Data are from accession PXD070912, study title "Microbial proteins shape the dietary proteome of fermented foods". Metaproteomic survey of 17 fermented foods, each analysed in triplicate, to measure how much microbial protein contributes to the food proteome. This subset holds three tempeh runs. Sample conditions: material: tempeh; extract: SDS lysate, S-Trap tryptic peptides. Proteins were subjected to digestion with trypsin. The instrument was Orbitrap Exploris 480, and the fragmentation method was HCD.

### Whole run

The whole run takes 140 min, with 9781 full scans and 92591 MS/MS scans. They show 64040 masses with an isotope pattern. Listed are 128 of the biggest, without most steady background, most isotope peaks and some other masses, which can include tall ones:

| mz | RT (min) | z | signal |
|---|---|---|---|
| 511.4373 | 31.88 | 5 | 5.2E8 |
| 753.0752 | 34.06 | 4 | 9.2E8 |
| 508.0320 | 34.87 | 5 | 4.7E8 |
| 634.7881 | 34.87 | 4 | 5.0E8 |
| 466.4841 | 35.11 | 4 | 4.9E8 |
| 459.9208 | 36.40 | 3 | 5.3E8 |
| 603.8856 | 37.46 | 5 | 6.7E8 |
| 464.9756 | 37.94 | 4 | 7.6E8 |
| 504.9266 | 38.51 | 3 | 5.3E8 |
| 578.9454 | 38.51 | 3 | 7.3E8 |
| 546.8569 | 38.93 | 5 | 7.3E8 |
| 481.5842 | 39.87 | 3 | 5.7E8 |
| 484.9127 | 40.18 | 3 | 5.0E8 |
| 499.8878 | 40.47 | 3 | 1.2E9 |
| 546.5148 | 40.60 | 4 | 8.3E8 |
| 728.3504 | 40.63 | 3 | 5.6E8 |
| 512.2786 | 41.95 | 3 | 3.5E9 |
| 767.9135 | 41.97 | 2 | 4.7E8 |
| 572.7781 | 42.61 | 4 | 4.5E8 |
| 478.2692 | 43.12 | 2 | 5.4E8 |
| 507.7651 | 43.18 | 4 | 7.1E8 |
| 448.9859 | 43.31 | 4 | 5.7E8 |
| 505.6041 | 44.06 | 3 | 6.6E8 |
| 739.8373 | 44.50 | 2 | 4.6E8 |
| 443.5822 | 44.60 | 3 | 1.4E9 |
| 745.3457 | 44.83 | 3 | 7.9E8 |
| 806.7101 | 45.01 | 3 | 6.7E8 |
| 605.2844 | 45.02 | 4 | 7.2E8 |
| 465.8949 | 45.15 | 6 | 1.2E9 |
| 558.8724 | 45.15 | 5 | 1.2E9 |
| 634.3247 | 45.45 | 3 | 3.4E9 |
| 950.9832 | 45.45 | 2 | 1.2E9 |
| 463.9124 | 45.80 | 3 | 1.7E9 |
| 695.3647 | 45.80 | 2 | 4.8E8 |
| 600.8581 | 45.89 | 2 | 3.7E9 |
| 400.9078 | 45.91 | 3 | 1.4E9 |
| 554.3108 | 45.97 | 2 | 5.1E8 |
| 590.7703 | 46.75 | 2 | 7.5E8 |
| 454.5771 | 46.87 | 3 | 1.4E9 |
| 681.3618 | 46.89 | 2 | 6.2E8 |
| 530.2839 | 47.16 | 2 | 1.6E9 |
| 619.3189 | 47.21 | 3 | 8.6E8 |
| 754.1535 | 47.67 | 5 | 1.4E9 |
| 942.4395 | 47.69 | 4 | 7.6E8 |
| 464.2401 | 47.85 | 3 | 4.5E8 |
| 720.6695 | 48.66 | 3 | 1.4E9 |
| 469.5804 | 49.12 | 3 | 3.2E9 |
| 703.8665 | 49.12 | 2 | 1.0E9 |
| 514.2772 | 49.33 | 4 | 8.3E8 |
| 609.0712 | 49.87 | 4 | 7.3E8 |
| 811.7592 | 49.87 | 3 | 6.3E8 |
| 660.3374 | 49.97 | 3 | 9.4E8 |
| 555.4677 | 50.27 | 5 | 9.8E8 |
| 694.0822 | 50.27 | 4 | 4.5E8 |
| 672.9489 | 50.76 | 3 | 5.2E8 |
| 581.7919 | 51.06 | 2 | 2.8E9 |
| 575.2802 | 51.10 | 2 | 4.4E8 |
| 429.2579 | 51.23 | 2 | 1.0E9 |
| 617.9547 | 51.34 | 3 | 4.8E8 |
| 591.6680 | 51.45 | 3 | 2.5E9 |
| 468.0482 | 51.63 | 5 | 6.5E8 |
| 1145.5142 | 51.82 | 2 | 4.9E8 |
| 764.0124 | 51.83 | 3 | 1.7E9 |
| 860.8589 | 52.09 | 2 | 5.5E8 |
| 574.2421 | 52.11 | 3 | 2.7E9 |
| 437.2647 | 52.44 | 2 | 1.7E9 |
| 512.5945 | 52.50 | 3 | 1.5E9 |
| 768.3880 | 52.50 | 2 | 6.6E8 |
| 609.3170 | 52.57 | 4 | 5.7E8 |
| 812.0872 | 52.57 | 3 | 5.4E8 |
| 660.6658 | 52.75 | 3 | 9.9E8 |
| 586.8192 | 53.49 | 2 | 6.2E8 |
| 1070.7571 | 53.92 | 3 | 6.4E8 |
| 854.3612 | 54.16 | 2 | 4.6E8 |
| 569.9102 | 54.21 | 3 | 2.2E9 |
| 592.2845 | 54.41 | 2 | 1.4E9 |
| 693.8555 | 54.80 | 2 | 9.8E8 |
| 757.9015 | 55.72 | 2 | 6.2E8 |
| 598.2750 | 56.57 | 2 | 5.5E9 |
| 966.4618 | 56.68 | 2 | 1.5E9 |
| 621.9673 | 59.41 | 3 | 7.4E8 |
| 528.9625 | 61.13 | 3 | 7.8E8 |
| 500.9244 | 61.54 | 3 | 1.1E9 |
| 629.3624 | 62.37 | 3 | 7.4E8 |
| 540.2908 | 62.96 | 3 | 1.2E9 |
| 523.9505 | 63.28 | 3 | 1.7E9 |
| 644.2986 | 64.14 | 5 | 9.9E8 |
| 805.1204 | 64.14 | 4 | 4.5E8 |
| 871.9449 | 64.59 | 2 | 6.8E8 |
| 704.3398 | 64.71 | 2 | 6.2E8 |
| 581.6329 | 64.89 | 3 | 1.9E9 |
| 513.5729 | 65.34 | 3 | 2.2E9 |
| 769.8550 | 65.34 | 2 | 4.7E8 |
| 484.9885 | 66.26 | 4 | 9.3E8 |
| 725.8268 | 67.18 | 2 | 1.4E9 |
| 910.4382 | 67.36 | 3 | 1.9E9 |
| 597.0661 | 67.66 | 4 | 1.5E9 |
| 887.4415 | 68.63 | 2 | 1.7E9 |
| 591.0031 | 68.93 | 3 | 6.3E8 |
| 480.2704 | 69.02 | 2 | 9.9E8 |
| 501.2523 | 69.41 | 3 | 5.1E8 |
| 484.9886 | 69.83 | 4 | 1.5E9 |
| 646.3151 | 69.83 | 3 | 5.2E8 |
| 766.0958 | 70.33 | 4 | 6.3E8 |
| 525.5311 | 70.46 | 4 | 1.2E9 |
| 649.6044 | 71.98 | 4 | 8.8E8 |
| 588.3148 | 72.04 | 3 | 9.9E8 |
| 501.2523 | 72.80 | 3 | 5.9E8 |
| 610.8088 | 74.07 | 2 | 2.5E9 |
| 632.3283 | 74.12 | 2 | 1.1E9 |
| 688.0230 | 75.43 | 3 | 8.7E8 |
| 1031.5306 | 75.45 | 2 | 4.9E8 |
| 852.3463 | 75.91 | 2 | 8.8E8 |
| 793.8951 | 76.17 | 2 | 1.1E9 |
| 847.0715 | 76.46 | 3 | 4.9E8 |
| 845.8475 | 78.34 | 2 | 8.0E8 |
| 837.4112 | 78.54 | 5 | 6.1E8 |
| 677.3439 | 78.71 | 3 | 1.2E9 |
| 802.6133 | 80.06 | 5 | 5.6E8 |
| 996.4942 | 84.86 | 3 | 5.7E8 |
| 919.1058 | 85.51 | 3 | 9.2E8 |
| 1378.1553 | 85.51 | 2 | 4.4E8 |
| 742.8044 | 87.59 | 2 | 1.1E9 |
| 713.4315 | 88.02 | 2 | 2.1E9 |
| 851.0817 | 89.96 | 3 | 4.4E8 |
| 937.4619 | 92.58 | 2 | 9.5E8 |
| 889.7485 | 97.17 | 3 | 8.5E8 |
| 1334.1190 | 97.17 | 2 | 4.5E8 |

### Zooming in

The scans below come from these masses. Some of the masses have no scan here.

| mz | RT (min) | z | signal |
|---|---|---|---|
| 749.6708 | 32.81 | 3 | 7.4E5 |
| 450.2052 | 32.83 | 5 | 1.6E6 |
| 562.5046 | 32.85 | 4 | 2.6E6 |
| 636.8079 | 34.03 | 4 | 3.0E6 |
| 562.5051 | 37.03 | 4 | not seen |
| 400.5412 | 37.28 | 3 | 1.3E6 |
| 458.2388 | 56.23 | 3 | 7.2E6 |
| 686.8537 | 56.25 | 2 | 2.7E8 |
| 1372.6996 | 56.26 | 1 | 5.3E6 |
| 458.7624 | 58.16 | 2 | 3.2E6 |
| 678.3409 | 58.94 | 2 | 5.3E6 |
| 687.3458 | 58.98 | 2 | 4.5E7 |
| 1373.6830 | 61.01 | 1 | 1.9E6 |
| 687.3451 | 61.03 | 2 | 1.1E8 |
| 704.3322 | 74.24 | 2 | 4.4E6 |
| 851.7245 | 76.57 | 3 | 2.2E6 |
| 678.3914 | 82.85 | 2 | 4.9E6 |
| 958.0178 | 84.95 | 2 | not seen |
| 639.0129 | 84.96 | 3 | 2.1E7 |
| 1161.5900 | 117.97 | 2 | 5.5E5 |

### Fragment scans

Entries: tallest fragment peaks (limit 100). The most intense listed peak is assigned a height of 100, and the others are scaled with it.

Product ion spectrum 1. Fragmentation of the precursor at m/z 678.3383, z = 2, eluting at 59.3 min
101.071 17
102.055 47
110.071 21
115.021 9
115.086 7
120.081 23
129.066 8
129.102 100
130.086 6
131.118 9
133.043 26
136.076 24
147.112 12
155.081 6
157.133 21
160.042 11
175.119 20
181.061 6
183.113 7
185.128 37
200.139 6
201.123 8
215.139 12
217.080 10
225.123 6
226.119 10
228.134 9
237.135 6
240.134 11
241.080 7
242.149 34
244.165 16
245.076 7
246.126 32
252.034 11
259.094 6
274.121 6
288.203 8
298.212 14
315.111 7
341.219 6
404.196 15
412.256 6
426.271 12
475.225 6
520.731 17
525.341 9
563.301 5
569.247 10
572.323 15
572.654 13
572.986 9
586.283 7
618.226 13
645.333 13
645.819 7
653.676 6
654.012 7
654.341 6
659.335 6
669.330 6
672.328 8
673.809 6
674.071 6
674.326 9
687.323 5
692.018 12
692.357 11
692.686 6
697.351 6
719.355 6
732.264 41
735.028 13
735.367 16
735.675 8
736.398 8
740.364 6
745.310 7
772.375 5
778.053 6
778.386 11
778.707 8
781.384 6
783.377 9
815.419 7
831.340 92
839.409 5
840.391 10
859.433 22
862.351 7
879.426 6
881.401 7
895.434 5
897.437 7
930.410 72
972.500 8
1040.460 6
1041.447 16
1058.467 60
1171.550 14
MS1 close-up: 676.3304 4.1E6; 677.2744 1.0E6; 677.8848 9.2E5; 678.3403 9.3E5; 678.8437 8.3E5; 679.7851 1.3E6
Possible sequences:
  ALIQVVN[-17.0265]C[+57.0215]NGER - about even
  ALIQVVNC[+57.0215]N[-17.0265]GER - less likely
Peaks accounted for, assuming the first: 101.071 [immonium Q], 102.055 [immonium E], 133.043 [immonium C(cam)], 157.133 [a2], 175.119 [y1], 185.128 [b2], 298.212 [b3], 341.219 [internal IQV], 426.271 [b4], 475.225 [y4], 520.731 [y9-H2O^2], 525.341 [b5], 586.283 [y10^2], 618.226 [y5-NH3], 669.330 [parent-H2O^2], 831.340 [y7], 930.410 [y8], 1040.460 [y9-H2O], 1041.447 [y9-NH3], 1058.467 [y9], 1171.550 [y10]

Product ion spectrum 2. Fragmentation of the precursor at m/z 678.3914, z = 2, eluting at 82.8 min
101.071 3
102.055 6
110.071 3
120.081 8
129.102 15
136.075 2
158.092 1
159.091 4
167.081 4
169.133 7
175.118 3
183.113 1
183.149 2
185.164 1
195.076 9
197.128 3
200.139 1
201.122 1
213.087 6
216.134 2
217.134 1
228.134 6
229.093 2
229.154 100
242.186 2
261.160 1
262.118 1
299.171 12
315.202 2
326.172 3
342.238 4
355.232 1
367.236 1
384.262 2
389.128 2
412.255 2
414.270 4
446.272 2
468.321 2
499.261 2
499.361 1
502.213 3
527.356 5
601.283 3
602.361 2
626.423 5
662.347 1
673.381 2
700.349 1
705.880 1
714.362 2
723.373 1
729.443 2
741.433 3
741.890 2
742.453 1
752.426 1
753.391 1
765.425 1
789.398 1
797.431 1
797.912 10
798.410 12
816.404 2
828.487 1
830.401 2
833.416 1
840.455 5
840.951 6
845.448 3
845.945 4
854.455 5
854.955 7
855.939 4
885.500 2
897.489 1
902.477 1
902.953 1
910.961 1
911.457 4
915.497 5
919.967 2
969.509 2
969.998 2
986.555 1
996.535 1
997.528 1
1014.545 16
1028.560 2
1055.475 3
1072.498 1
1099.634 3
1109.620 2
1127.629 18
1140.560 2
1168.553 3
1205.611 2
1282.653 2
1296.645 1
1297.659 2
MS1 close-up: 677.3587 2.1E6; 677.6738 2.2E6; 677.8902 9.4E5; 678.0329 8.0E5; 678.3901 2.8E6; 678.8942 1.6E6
Possible sequences:
  SKVVIVDSGELPL - almost certain
Peaks accounted for: 102.055 [immonium E], 216.134 [b2], 229.154 [y2], 315.202 [b3], 342.238 [y3], 389.128 [internal DSGE], 414.270 [b4], 499.261 [b10-NH3^2], 499.361 [a5], 527.356 [b5], 626.423 [b6], 828.487 [b8], 885.500 [b9], 986.555 [a10], 996.535 [b10-H2O], 1014.545 [b10], 1099.634 [a11], 1109.620 [b11-H2O], 1127.629 [b11]

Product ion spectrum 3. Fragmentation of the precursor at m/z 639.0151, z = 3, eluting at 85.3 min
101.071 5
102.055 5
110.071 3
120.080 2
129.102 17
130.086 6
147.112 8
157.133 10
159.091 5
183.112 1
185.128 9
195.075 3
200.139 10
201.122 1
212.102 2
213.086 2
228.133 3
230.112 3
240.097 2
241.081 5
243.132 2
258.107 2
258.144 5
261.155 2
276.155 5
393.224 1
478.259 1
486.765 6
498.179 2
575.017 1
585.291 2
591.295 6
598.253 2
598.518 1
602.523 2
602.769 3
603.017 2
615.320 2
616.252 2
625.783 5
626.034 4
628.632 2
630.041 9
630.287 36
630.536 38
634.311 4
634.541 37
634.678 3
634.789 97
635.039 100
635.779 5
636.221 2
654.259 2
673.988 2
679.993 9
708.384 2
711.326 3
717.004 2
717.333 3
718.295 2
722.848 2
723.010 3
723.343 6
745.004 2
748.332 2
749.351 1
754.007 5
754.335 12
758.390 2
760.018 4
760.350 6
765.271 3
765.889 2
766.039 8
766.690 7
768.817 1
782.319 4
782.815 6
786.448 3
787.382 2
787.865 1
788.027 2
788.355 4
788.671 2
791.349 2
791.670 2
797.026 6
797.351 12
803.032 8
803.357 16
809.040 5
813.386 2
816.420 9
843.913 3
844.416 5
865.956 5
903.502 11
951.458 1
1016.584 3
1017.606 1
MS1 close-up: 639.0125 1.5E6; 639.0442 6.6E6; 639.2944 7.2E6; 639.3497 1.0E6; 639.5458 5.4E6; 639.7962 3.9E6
Possible sequences:
  ALVTDADNVIPKAVDAFR - highly likely
Peaks accounted for: 120.080 [immonium F], 157.133 [a2], 185.128 [b2], 393.224 [y3], 708.384 [y13^2], 816.420 [y15^2], 865.956 [y16^2], 903.502 [y8], 1016.584 [y9]

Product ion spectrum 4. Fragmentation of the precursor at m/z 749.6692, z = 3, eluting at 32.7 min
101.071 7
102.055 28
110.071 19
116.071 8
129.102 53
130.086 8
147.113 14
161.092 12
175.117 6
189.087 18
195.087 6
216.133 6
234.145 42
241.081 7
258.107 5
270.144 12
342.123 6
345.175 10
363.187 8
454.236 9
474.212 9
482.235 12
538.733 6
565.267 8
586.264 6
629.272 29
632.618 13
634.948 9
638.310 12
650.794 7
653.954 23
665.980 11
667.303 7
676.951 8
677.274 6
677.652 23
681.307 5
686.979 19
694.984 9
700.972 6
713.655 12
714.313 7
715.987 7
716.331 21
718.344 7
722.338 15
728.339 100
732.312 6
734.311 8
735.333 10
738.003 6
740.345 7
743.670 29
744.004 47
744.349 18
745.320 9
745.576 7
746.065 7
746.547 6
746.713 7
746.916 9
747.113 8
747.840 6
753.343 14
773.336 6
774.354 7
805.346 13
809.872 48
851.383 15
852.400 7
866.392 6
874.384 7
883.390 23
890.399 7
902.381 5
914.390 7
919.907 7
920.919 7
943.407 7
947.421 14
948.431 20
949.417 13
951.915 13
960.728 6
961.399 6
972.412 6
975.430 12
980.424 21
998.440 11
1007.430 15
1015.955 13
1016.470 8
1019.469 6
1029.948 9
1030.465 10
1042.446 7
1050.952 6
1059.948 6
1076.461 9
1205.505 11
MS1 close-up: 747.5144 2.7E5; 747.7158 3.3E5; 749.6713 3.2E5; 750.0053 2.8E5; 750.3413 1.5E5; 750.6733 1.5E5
Possible sequences:
  TSVGHM[+15.9949]PSTKEEGHDFQESK - almost certain
Peaks accounted for: 101.071 [immonium Q], 102.055 [immonium E], 110.071 [immonium H], 129.102 [y1-H2O], 130.086 [y1-NH3], 147.113 [y1], 161.092 [a2], 189.087 [b2], 195.087 [internal GH], 216.133 [y2-H2O], 234.145 [y2], 258.107 [internal QE], 270.144 [b3-H2O], 342.123 [internal GHM[+15.9949]], 345.175 [b4], 363.187 [y3], 474.212 [y8^2], 482.235 [b5], 538.733 [y9^2], 586.264 [b11^2], 629.272 [b6], 638.310 [y5], 650.794 [b12^2], 653.954 [y17^3], 667.303 [y11^2], 686.979 [y18^3], 715.987 [y19^3], 728.339 [parent-CH4SO^3], 735.333 [y6-H2O], 743.670 [parent-H2O^3], 744.004 [parent-NH3^3], 747.840 [b14^2], 753.343 [y6], 805.346 [b15^2], 809.872 [y14^2], 851.383 [y15-CH4SO^2], 874.384 [y15-H2O^2], 883.390 [y15^2], 890.399 [y7], 914.390 [b9], 943.407 [y16-NH3^2], 947.421 [y8], 948.431 [y17-CH4SO^2], 951.915 [y16^2], 980.424 [y17^2], 998.440 [b18-H2O^2], 1007.430 [b18^2], 1029.948 [y18^2], 1042.446 [b19-NH3^2], 1050.952 [b19^2], 1076.461 [y9], 1205.505 [y10]

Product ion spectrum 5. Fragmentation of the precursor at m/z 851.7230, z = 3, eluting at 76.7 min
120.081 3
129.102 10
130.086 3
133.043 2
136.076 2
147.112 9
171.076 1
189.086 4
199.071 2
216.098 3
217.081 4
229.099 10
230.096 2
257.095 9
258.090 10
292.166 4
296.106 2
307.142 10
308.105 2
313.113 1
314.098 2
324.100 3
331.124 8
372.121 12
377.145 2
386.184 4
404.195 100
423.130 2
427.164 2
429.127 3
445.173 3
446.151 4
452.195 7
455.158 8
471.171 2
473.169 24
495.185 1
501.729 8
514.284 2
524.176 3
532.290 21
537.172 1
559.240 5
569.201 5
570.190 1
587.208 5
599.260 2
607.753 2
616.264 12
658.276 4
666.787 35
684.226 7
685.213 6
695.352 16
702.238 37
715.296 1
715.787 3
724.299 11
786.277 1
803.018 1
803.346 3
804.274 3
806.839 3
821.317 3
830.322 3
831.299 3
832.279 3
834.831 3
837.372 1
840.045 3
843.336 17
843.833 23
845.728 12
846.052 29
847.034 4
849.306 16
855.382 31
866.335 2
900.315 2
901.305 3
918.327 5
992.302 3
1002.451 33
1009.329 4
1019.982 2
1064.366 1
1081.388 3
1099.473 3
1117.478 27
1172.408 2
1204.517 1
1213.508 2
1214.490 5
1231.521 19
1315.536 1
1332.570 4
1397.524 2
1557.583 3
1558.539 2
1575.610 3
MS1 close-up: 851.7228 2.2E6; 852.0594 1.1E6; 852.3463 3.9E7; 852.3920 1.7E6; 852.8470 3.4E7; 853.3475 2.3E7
Possible sequences: unassigned

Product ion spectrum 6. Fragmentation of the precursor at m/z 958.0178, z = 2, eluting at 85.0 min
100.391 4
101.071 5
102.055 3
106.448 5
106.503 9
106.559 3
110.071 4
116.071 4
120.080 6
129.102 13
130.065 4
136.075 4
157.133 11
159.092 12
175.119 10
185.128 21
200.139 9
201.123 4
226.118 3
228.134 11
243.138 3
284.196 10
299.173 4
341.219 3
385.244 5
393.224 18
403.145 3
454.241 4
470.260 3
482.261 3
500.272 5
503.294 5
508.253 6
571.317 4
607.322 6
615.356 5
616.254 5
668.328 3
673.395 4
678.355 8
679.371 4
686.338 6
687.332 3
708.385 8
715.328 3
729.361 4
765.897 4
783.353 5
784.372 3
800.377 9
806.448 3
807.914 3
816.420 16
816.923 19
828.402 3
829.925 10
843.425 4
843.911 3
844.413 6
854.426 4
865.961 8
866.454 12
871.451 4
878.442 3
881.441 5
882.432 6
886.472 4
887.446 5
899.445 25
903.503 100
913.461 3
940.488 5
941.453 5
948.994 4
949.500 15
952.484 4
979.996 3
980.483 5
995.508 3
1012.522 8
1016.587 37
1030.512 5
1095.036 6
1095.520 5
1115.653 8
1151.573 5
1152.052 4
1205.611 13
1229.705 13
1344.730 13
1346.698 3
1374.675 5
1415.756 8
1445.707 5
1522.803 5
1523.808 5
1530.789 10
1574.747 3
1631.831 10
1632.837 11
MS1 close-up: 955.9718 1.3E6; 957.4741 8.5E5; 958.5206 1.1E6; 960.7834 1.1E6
The same neutral mass as scan 3, at another charge and at about the same time. Recurring here: that scan's b2, y3, y8, y9, y13^2, y15^2 and y16^2.
Possible sequences:
  ALVTDADNVIPKAVDAFR - almost certain
Peaks accounted for: 120.080 [immonium F], 157.133 [a2], 175.119 [y1], 185.128 [b2], 200.139 [internal KA], 201.123 [internal VT], 284.196 [b3], 385.244 [b4], 393.224 [y3], 403.145 [internal TDAD], 482.261 [b5-H2O], 500.272 [b5], 508.253 [y4], 607.322 [y5], 615.356 [y11^2], 668.328 [b7-H2O], 678.355 [y6], 686.338 [b7], 708.385 [y13^2], 765.897 [y14^2], 783.353 [b8-NH3], 800.377 [b8], 806.448 [y7], 807.914 [y15-NH3^2], 816.420 [y15^2], 816.923 [y15^2 isotope], 865.961 [y16^2], 871.451 [a9], 881.441 [b9-H2O], 882.432 [b9-NH3], 886.472 [y8-NH3], 899.445 [b9], 903.503 [y8], 949.500 [parent-NH3^2], 995.508 [b10-NH3], 1012.522 [b10], 1016.587 [y9], 1115.653 [y10], 1229.705 [y11], 1344.730 [y12], 1415.756 [y13], 1522.803 [b15], 1523.808 [b15 isotope], 1530.789 [y14], 1631.831 [y15], 1632.837 [y15 isotope]

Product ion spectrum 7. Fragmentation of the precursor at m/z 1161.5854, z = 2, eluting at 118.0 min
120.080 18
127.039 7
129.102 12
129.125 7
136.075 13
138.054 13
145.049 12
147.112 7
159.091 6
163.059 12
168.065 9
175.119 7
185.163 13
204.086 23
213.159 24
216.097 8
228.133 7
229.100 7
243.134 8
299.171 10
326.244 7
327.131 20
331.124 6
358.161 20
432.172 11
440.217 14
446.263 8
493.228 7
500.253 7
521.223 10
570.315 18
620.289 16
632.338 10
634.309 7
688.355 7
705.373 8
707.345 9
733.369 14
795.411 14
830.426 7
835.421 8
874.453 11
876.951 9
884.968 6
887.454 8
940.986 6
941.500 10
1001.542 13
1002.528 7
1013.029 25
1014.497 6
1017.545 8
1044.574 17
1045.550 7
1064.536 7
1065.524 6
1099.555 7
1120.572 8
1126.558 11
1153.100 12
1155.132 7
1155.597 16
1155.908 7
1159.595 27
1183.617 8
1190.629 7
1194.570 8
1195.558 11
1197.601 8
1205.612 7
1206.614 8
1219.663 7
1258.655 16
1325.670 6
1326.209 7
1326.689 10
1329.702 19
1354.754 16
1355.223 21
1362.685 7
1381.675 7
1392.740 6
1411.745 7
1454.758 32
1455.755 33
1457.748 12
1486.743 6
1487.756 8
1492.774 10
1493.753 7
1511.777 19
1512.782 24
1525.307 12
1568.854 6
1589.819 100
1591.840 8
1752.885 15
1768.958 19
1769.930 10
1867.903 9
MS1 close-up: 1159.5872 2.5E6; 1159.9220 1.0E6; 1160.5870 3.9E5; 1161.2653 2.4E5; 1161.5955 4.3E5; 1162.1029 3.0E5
Possible sequences:
  LVIEDYPYAVDGLEIWDAIK - highly likely
Peaks accounted for: 129.102 [y1-H2O], 136.075 [immonium Y], 147.112 [y1], 159.091 [immonium W], 185.163 [a2], 213.159 [b2], 326.244 [b3], 358.161 [internal IED], 446.263 [y4], 521.223 [internal IEDY], 570.315 [b5], 632.338 [y5], 733.369 [b6], 795.411 [y14^2], 830.426 [b7], 874.453 [y7], 876.951 [y15^2], 1044.574 [y9], 1064.536 [b9], 1153.100 [parent-NH3^2], 1159.595 [y10], 1258.655 [y11], 1329.702 [y12], 1492.774 [y13], 1589.819 [y14], 1752.885 [y15], 1867.903 [y16]

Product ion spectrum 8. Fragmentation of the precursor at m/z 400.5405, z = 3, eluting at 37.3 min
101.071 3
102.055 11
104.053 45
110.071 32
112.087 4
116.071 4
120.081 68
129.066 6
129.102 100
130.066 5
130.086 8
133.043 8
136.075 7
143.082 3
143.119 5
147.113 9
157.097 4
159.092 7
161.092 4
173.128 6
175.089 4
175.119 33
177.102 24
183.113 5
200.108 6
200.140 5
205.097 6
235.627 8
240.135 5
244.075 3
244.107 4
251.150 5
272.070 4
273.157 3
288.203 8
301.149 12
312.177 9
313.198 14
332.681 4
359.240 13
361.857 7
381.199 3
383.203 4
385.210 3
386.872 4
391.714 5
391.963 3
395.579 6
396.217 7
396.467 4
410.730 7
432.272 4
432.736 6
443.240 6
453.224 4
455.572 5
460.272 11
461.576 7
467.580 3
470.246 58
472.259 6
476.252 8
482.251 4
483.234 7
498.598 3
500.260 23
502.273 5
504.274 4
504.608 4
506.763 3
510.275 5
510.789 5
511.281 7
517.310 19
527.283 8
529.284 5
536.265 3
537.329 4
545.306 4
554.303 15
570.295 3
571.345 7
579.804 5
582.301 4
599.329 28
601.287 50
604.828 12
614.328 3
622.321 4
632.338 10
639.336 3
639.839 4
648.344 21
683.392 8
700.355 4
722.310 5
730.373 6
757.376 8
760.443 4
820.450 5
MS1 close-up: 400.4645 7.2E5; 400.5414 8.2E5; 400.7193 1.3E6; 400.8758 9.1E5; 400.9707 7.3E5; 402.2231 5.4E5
Possible sequences:
  KAGWGVMASHR - almost certain
Peaks accounted for: 101.071 [internal AG-CO], 104.053 [immonium M], 110.071 [immonium H], 112.087 [immonium R-NH3], 120.081 [b3-H2O^2], 129.066 [internal AG], 129.102 [internal GV-CO], 157.097 [internal GV], 159.092 [immonium W], 175.119 [y1], 183.113 [b2-NH3], 200.108 [y3^2], 200.140 [b2], 235.627 [y4^2], 240.135 [b3-NH3], 244.107 [internal GW], 301.149 [y5^2], 312.177 [y2], 381.199 [y3-H2O], 443.240 [b4], 453.224 [y4-NH3], 470.246 [y4], 482.251 [b5-H2O], 483.234 [b5-NH3], 500.260 [b5], 536.265 [y10^2], 582.301 [b6-NH3], 599.329 [b6], 601.287 [y5], 700.355 [y6], 730.373 [b7], 757.376 [y7]

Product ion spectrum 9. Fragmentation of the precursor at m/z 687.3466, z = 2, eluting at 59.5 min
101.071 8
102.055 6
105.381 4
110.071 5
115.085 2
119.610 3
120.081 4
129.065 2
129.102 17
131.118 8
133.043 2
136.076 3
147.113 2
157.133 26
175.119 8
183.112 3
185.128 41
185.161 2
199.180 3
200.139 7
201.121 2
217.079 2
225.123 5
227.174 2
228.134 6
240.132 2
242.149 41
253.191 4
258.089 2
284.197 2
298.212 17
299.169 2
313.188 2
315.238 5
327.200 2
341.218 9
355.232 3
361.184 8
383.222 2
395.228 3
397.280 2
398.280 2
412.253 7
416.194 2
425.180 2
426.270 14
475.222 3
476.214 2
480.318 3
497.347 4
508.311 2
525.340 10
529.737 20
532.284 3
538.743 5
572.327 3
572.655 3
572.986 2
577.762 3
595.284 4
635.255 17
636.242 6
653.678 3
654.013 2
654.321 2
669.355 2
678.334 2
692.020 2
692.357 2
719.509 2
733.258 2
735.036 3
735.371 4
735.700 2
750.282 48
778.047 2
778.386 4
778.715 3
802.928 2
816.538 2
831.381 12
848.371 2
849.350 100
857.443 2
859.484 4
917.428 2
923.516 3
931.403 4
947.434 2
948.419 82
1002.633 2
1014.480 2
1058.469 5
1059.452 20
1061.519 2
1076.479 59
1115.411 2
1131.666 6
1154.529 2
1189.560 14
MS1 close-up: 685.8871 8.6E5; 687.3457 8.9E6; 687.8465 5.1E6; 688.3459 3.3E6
Possible sequences:
  ALIQVVNC[+57.0215]N[+0.9840]GER - about even
  ALIQVVN[+0.9840]C[+57.0215]NGER - about even
Peaks accounted for, assuming the first: 101.071 [immonium Q], 102.055 [immonium E], 133.043 [immonium C(cam)], 157.133 [a2], 175.119 [y1], 185.128 [b2], 199.180 [internal LI-CO], 200.139 [internal QV-CO], 227.174 [internal LI], 228.134 [internal QV], 242.149 [internal IQ], 298.212 [b3], 313.188 [internal VVN], 327.200 [internal QVV], 341.218 [internal IQV], 355.232 [internal LIQ], 361.184 [y3], 425.180 [y7^2], 426.270 [b4], 476.214 [y4], 497.347 [a5], 508.311 [b5-NH3], 525.340 [b5], 529.737 [y9-H2O^2], 538.743 [y9^2], 595.284 [y10^2], 636.242 [y5], 678.334 [parent-H2O^2], 733.258 [y6-NH3], 750.282 [y6], 849.350 [y7], 948.419 [y8], 1058.469 [y9-H2O], 1059.452 [y9-NH3], 1076.479 [y9], 1189.560 [y10]

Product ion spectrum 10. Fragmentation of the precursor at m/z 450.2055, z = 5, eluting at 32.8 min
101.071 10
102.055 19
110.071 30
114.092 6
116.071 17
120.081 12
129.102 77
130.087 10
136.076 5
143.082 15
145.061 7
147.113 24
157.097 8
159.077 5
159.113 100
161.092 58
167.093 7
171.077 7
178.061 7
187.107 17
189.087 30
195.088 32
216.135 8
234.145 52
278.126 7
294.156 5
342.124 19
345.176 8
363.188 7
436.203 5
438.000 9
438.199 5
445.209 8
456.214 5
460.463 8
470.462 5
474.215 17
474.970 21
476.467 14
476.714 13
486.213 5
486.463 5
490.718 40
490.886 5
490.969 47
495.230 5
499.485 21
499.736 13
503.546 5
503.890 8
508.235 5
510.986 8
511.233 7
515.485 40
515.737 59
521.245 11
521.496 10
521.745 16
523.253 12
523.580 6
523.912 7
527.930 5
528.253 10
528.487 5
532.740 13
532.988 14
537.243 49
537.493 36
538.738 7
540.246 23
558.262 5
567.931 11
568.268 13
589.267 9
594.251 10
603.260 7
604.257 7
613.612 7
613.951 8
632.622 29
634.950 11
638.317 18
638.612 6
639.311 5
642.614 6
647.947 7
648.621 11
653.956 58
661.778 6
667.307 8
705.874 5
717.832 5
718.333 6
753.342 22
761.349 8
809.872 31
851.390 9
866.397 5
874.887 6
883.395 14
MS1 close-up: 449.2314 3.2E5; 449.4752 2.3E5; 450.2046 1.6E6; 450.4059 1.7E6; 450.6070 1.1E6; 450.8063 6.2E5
The same neutral mass as scan 4, in a different charge state and at about the same time. Shared peaks include that scan's y5, y6, y8^2, y9^2, y11^2, y14^2, y15^2 and y17^3.
Possible sequences:
  TSVGHM[+15.9949]PSTKEEGHDFQESK - almost certain
Peaks accounted for: 101.071 [immonium Q], 102.055 [immonium E], 110.071 [immonium H], 120.081 [immonium F], 129.102 [y1-H2O], 130.087 [y1-NH3], 147.113 [y1], 161.092 [a2], 171.077 [b2-H2O], 189.087 [b2], 216.135 [y2-H2O], 234.145 [y2], 294.156 [internal VGH], 342.124 [internal GHM[+15.9949]], 345.176 [b4], 363.188 [y3], 445.209 [y11^3], 474.215 [y8^2], 537.243 [b15^3], 538.738 [y9^2], 540.246 [y14^3], 589.267 [y15^3], 594.251 [y10-H2O^2], 603.260 [y10^2], 634.950 [y16^3], 638.317 [y5], 653.956 [y17^3], 667.307 [y11^2], 717.832 [y12^2], 718.333 [y12^2 isotope], 753.342 [y6], 761.349 [y13^2], 809.872 [y14^2], 851.390 [y15-CH4SO^2], 874.887 [y15-NH3^2], 883.395 [y15^2]

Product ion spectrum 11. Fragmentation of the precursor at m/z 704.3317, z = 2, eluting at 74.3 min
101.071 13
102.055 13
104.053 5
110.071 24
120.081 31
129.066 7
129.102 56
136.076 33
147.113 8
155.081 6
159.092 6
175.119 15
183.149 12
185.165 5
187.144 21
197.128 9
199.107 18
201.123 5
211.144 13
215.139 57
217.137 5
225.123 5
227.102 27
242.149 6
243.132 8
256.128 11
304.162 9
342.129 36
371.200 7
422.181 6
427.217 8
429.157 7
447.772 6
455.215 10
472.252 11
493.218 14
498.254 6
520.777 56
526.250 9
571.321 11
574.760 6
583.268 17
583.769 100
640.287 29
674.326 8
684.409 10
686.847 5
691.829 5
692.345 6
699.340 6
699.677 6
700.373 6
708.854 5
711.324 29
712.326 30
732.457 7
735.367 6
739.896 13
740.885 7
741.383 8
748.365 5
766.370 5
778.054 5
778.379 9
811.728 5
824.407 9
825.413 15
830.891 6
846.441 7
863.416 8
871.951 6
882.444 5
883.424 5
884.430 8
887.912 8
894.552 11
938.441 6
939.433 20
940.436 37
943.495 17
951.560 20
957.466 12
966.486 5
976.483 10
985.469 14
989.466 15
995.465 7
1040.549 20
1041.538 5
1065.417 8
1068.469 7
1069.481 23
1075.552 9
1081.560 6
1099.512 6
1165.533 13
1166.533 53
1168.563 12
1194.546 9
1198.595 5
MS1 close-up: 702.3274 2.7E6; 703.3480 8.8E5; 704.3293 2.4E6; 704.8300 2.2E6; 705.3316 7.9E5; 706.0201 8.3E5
Possible sequences:
  EIPEDLAFAC[+57.0215]SR - almost certain
Peaks accounted for: 102.055 [a1], 120.081 [immonium F], 175.119 [y1], 215.139 [a2], 225.123 [b2-H2O], 243.132 [b2], 342.129 [internal PED], 422.181 [y3], 455.215 [internal IPED], 493.218 [y4], 526.250 [internal PEDLA], 574.760 [y10-NH3^2], 583.268 [y10^2], 640.287 [y5], 711.324 [y6], 824.407 [y7], 939.433 [y8], 1068.469 [y9], 1165.533 [y10]

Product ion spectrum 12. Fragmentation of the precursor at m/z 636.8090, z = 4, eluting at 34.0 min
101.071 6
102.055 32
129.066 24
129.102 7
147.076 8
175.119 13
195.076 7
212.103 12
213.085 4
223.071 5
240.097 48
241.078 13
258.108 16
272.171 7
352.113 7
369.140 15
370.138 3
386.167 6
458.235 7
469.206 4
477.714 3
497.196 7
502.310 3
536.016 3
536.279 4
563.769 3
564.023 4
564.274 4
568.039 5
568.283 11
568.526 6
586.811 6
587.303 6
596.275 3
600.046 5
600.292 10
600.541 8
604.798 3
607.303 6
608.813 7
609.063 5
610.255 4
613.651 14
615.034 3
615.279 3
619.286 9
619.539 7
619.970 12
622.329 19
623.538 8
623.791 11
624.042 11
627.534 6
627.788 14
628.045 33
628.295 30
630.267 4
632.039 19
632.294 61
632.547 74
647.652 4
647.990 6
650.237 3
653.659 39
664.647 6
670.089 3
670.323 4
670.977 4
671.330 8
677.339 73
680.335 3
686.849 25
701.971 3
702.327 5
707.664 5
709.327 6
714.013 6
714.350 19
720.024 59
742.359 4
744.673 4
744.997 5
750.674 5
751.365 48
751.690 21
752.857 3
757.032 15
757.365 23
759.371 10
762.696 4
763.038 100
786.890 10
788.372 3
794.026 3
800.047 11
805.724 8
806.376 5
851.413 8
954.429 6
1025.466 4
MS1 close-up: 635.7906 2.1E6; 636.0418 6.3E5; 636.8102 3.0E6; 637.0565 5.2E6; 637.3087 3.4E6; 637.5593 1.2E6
Possible sequences:
  EQEQATREAEEAQREQEQAKR - almost certain
Peaks accounted for: 101.071 [immonium Q], 102.055 [a1], 175.119 [y1], 240.097 [b2-H2O], 258.108 [b2], 369.140 [b3-H2O], 386.167 [internal QEQ], 458.235 [y11^3], 477.714 [b8-H2O^2], 497.196 [b4-H2O], 502.310 [y4], 586.811 [y9^2], 619.970 [y15^3], 622.329 [y10^2], 632.547 [parent-NH3^4], 653.659 [y16^3], 677.339 [y17^3], 686.849 [y11^2], 720.024 [y18^3], 742.359 [y12-H2O^2], 751.365 [y12^2], 763.038 [y19^3], 786.890 [y13^2], 805.724 [y20^3], 851.413 [y14^2], 954.429 [b8-H2O], 1025.466 [b9-H2O]

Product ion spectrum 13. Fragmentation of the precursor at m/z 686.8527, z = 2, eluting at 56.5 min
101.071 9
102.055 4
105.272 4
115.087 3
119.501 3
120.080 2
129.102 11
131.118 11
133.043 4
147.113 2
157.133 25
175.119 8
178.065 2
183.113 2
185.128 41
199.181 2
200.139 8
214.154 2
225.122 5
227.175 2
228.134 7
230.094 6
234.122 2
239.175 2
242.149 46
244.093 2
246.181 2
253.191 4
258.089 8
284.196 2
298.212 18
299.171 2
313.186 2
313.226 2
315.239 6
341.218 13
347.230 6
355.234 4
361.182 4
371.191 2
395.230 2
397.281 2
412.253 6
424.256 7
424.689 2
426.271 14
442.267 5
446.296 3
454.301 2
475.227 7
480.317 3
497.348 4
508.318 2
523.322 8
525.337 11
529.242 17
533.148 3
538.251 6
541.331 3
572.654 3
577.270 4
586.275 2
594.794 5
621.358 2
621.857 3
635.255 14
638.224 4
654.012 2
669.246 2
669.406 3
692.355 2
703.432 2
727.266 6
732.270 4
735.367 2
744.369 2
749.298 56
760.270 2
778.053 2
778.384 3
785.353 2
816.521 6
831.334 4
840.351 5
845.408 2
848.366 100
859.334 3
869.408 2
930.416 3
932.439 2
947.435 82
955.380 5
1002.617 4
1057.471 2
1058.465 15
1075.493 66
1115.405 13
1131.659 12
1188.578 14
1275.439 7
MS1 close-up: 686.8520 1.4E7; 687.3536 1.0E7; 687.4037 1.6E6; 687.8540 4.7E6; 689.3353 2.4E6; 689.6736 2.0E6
Possible sequences:
  ALIQVVNC[+57.0215]NGER - almost certain
Peaks accounted for: 101.071 [immonium Q], 102.055 [immonium E], 133.043 [immonium C(cam)], 157.133 [a2], 175.119 [y1], 185.128 [b2], 199.181 [internal LI-CO], 200.139 [internal QV-CO], 227.175 [internal LI], 228.134 [internal QV], 298.212 [b3], 313.186 [internal VVN], 341.218 [internal IQV], 355.234 [internal LIQ], 361.182 [y3], 424.689 [y7^2], 426.271 [b4], 454.301 [internal LIQV], 475.227 [y4], 497.348 [a5], 525.337 [b5], 529.242 [y9-H2O^2], 538.251 [y9^2], 586.275 [y10-NH3^2], 594.794 [y10^2], 635.255 [y5], 732.270 [y6-NH3], 749.298 [y6], 831.334 [y7-NH3], 848.366 [y7], 930.416 [y8-NH3], 947.435 [y8], 1058.465 [y9-NH3], 1075.493 [y9], 1188.578 [y10]
Probably mixed in: LQESVIVEISKK [z=2] - 147.113 [y1], 242.149 [b2], 371.191 [b3], 703.432 [y6], 816.521 [y7], 1002.617 [y9], 1131.659 [y10]

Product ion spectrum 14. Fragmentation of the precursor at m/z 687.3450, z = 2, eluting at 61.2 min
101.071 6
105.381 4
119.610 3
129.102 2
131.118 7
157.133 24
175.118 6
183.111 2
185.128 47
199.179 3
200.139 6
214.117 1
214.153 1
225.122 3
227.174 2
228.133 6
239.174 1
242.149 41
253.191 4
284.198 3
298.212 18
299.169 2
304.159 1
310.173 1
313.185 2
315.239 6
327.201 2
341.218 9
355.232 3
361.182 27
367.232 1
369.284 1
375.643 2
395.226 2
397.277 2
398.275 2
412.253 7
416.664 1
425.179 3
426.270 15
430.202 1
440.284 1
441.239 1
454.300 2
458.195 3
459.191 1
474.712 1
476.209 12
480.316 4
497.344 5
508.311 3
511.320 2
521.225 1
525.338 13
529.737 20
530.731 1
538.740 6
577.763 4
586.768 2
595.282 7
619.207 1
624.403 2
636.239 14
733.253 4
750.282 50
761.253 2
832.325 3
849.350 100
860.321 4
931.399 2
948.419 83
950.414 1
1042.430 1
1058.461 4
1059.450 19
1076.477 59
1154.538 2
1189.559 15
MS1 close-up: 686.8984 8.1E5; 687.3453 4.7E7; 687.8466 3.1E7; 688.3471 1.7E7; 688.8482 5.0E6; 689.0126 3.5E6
Relative to scan 13, the neutral mass is about 0.98 Da heavier. Shared peaks include scan 13's b2, b3, b4, b5, y1 and y3. Moved by the same mass, divided by the ion's charge: that scan's y4 to 476.209, y5 to 636.239, y6 to 750.282, y7 to 849.350, y7^2 to 425.179.
Possible sequences:
  ALIQVVNC[+57.0215]N[+0.9840]GER - almost certain
Peaks accounted for: 101.071 [immonium Q], 157.133 [a2], 175.118 [y1], 185.128 [b2], 199.179 [internal LI-CO], 200.139 [internal QV-CO], 214.117 [internal VN], 214.153 [internal IQ-CO], 227.174 [internal LI], 228.133 [internal QV], 242.149 [internal IQ], 298.212 [b3], 304.159 [y2], 313.185 [internal VVN], 327.201 [internal QVV], 341.218 [internal IQV], 355.232 [internal LIQ], 361.182 [y3], 375.643 [y6^2], 398.275 [a4], 416.664 [y7-NH3^2], 425.179 [y7^2], 426.270 [b4], 440.284 [internal IQVV], 454.300 [internal LIQV], 458.195 [y4-H2O], 474.712 [y8^2], 476.209 [y4], 497.344 [a5], 508.311 [b5-NH3], 525.338 [b5], 529.737 [y9-H2O^2], 538.740 [y9^2], 586.768 [y10-NH3^2], 595.282 [y10^2], 619.207 [y5-NH3], 624.403 [b6], 636.239 [y5], 733.253 [y6-NH3], 750.282 [y6], 832.325 [y7-NH3], 849.350 [y7], 931.399 [y8-NH3], 948.419 [y8], 1058.461 [y9-H2O], 1059.450 [y9-NH3], 1076.477 [y9], 1189.559 [y10]

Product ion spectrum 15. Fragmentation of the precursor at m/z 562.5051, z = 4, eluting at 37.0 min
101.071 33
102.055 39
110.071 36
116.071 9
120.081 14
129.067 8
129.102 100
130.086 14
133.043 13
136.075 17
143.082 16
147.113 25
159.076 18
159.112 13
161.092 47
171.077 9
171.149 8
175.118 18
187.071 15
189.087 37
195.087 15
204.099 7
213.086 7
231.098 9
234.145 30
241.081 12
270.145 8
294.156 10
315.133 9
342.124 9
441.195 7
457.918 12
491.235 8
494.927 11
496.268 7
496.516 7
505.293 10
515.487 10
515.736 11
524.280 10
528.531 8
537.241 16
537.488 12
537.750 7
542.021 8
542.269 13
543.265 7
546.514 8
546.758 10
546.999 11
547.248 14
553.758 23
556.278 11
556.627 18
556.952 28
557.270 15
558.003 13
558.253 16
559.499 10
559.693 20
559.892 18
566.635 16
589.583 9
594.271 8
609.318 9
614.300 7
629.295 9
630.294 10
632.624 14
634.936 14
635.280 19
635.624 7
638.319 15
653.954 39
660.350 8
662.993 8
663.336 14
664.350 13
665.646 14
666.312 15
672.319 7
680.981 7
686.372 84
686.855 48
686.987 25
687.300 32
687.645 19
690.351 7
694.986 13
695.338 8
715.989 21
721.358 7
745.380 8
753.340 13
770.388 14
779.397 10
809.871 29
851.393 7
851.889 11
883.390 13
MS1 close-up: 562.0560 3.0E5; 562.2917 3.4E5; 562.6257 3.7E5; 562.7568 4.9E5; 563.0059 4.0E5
The same neutral mass as scan 10, in a different charge state, but 4 min later. The peaks in common include scan 10's b15^3, y1, y2, y5, y6, y14^2, y15^2 and y17^3.
Possible sequences:
  TSVGHM[+15.9949]PSTKEEGHDFQESK - almost certain
Peaks accounted for: 101.071 [immonium Q], 102.055 [immonium E], 110.071 [immonium H], 120.081 [immonium F], 129.102 [y1-H2O], 130.086 [y1-NH3], 147.113 [y1], 161.092 [a2], 171.077 [b2-H2O], 189.087 [b2], 234.145 [y2], 270.145 [b3-H2O], 294.156 [internal VGH], 342.124 [internal GHM[+15.9949]], 441.195 [internal VGHM[+15.9949]], 515.487 [y18^4], 515.736 [y18^4 isotope], 537.241 [b15^3], 558.003 [parent-H2O^4], 558.253 [parent-NH3^4], 638.319 [y5], 653.954 [y17^3], 672.319 [internal PSTKEE], 715.989 [y19^3], 753.340 [y6], 809.871 [y14^2], 851.393 [y15-CH4SO^2], 851.889 [y15-CH4SO^2 isotope], 883.390 [y15^2]

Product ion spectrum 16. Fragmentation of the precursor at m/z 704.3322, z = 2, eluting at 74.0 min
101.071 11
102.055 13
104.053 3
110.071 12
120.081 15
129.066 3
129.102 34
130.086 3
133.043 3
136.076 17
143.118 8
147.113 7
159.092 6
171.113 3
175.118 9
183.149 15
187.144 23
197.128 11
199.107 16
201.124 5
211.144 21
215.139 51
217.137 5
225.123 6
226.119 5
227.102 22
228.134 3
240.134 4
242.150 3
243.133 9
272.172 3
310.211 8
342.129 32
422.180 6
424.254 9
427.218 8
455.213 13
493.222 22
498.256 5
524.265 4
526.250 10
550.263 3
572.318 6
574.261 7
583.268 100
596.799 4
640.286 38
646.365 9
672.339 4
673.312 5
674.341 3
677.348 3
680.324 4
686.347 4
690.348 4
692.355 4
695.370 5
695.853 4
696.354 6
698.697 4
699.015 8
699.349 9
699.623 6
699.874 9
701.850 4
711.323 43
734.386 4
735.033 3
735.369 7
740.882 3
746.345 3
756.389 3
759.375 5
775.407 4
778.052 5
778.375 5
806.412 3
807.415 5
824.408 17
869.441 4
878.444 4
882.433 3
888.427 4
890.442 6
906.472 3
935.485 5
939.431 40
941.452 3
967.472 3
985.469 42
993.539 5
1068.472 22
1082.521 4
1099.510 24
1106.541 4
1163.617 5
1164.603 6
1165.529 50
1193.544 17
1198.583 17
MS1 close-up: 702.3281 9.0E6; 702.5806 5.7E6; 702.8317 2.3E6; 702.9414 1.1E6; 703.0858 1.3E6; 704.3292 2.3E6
The same precursor as scan 11 and at about the same time. Recurring here: scan 11's y4, y5, y6, y7, y8, y9, y10 and y10^2.
Possible sequences:
  EIPEDLAFAC[+57.0215]SR - almost certain
Peaks accounted for: 102.055 [a1], 120.081 [immonium F], 133.043 [immonium C(cam)], 175.118 [y1], 183.149 [internal IP-CO], 199.107 [internal PE-CO], 211.144 [internal IP], 215.139 [a2], 225.123 [b2-H2O], 227.102 [internal PE], 243.133 [b2], 342.129 [internal PED], 422.180 [y3], 455.213 [internal IPED], 493.222 [y4], 526.250 [internal PEDLA], 574.261 [y10-H2O^2], 583.268 [y10^2], 640.286 [y5], 711.323 [y6], 824.408 [y7], 939.431 [y8], 1068.472 [y9], 1165.529 [y10]

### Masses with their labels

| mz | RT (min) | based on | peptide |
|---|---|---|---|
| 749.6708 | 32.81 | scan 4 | TSVGHM[+15.9949]PSTKEEGHDFQESK |
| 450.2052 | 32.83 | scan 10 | TSVGHM[+15.9949]PSTKEEGHDFQESK |
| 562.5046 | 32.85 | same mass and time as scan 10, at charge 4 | TSVGHM[+15.9949]PSTKEEGHDFQESK |
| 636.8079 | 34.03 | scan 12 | EQEQATREAEEAQREQEQAKR |
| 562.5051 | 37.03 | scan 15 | TSVGHM[+15.9949]PSTKEEGHDFQESK |
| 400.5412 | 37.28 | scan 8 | KAGWGVMASHR |
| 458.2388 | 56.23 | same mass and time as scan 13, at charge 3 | ALIQVVNC[+57.0215]NGER |
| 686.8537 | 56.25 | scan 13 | ALIQVVNC[+57.0215]NGER |
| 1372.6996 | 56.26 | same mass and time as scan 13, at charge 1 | ALIQVVNC[+57.0215]NGER |
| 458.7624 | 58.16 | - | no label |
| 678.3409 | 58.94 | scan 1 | ALIQVVN[-17.0265]C[+57.0215]NGER (only a guess) |
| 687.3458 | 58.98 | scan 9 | ALIQVVNC[+57.0215]N[+0.9840]GER (site uncertain) |
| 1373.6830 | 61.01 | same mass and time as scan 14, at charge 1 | ALIQVVNC[+57.0215]N[+0.9840]GER |
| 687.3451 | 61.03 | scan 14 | ALIQVVNC[+57.0215]N[+0.9840]GER |
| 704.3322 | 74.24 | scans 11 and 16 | EIPEDLAFAC[+57.0215]SR |
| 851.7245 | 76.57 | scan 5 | no label |
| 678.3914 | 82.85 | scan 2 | SKVVIVDSGELPL |
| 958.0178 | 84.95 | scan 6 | ALVTDADNVIPKAVDAFR |
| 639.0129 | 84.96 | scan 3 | ALVTDADNVIPKAVDAFR |
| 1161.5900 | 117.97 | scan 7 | LVIEDYPYAVDGLEIWDAIK |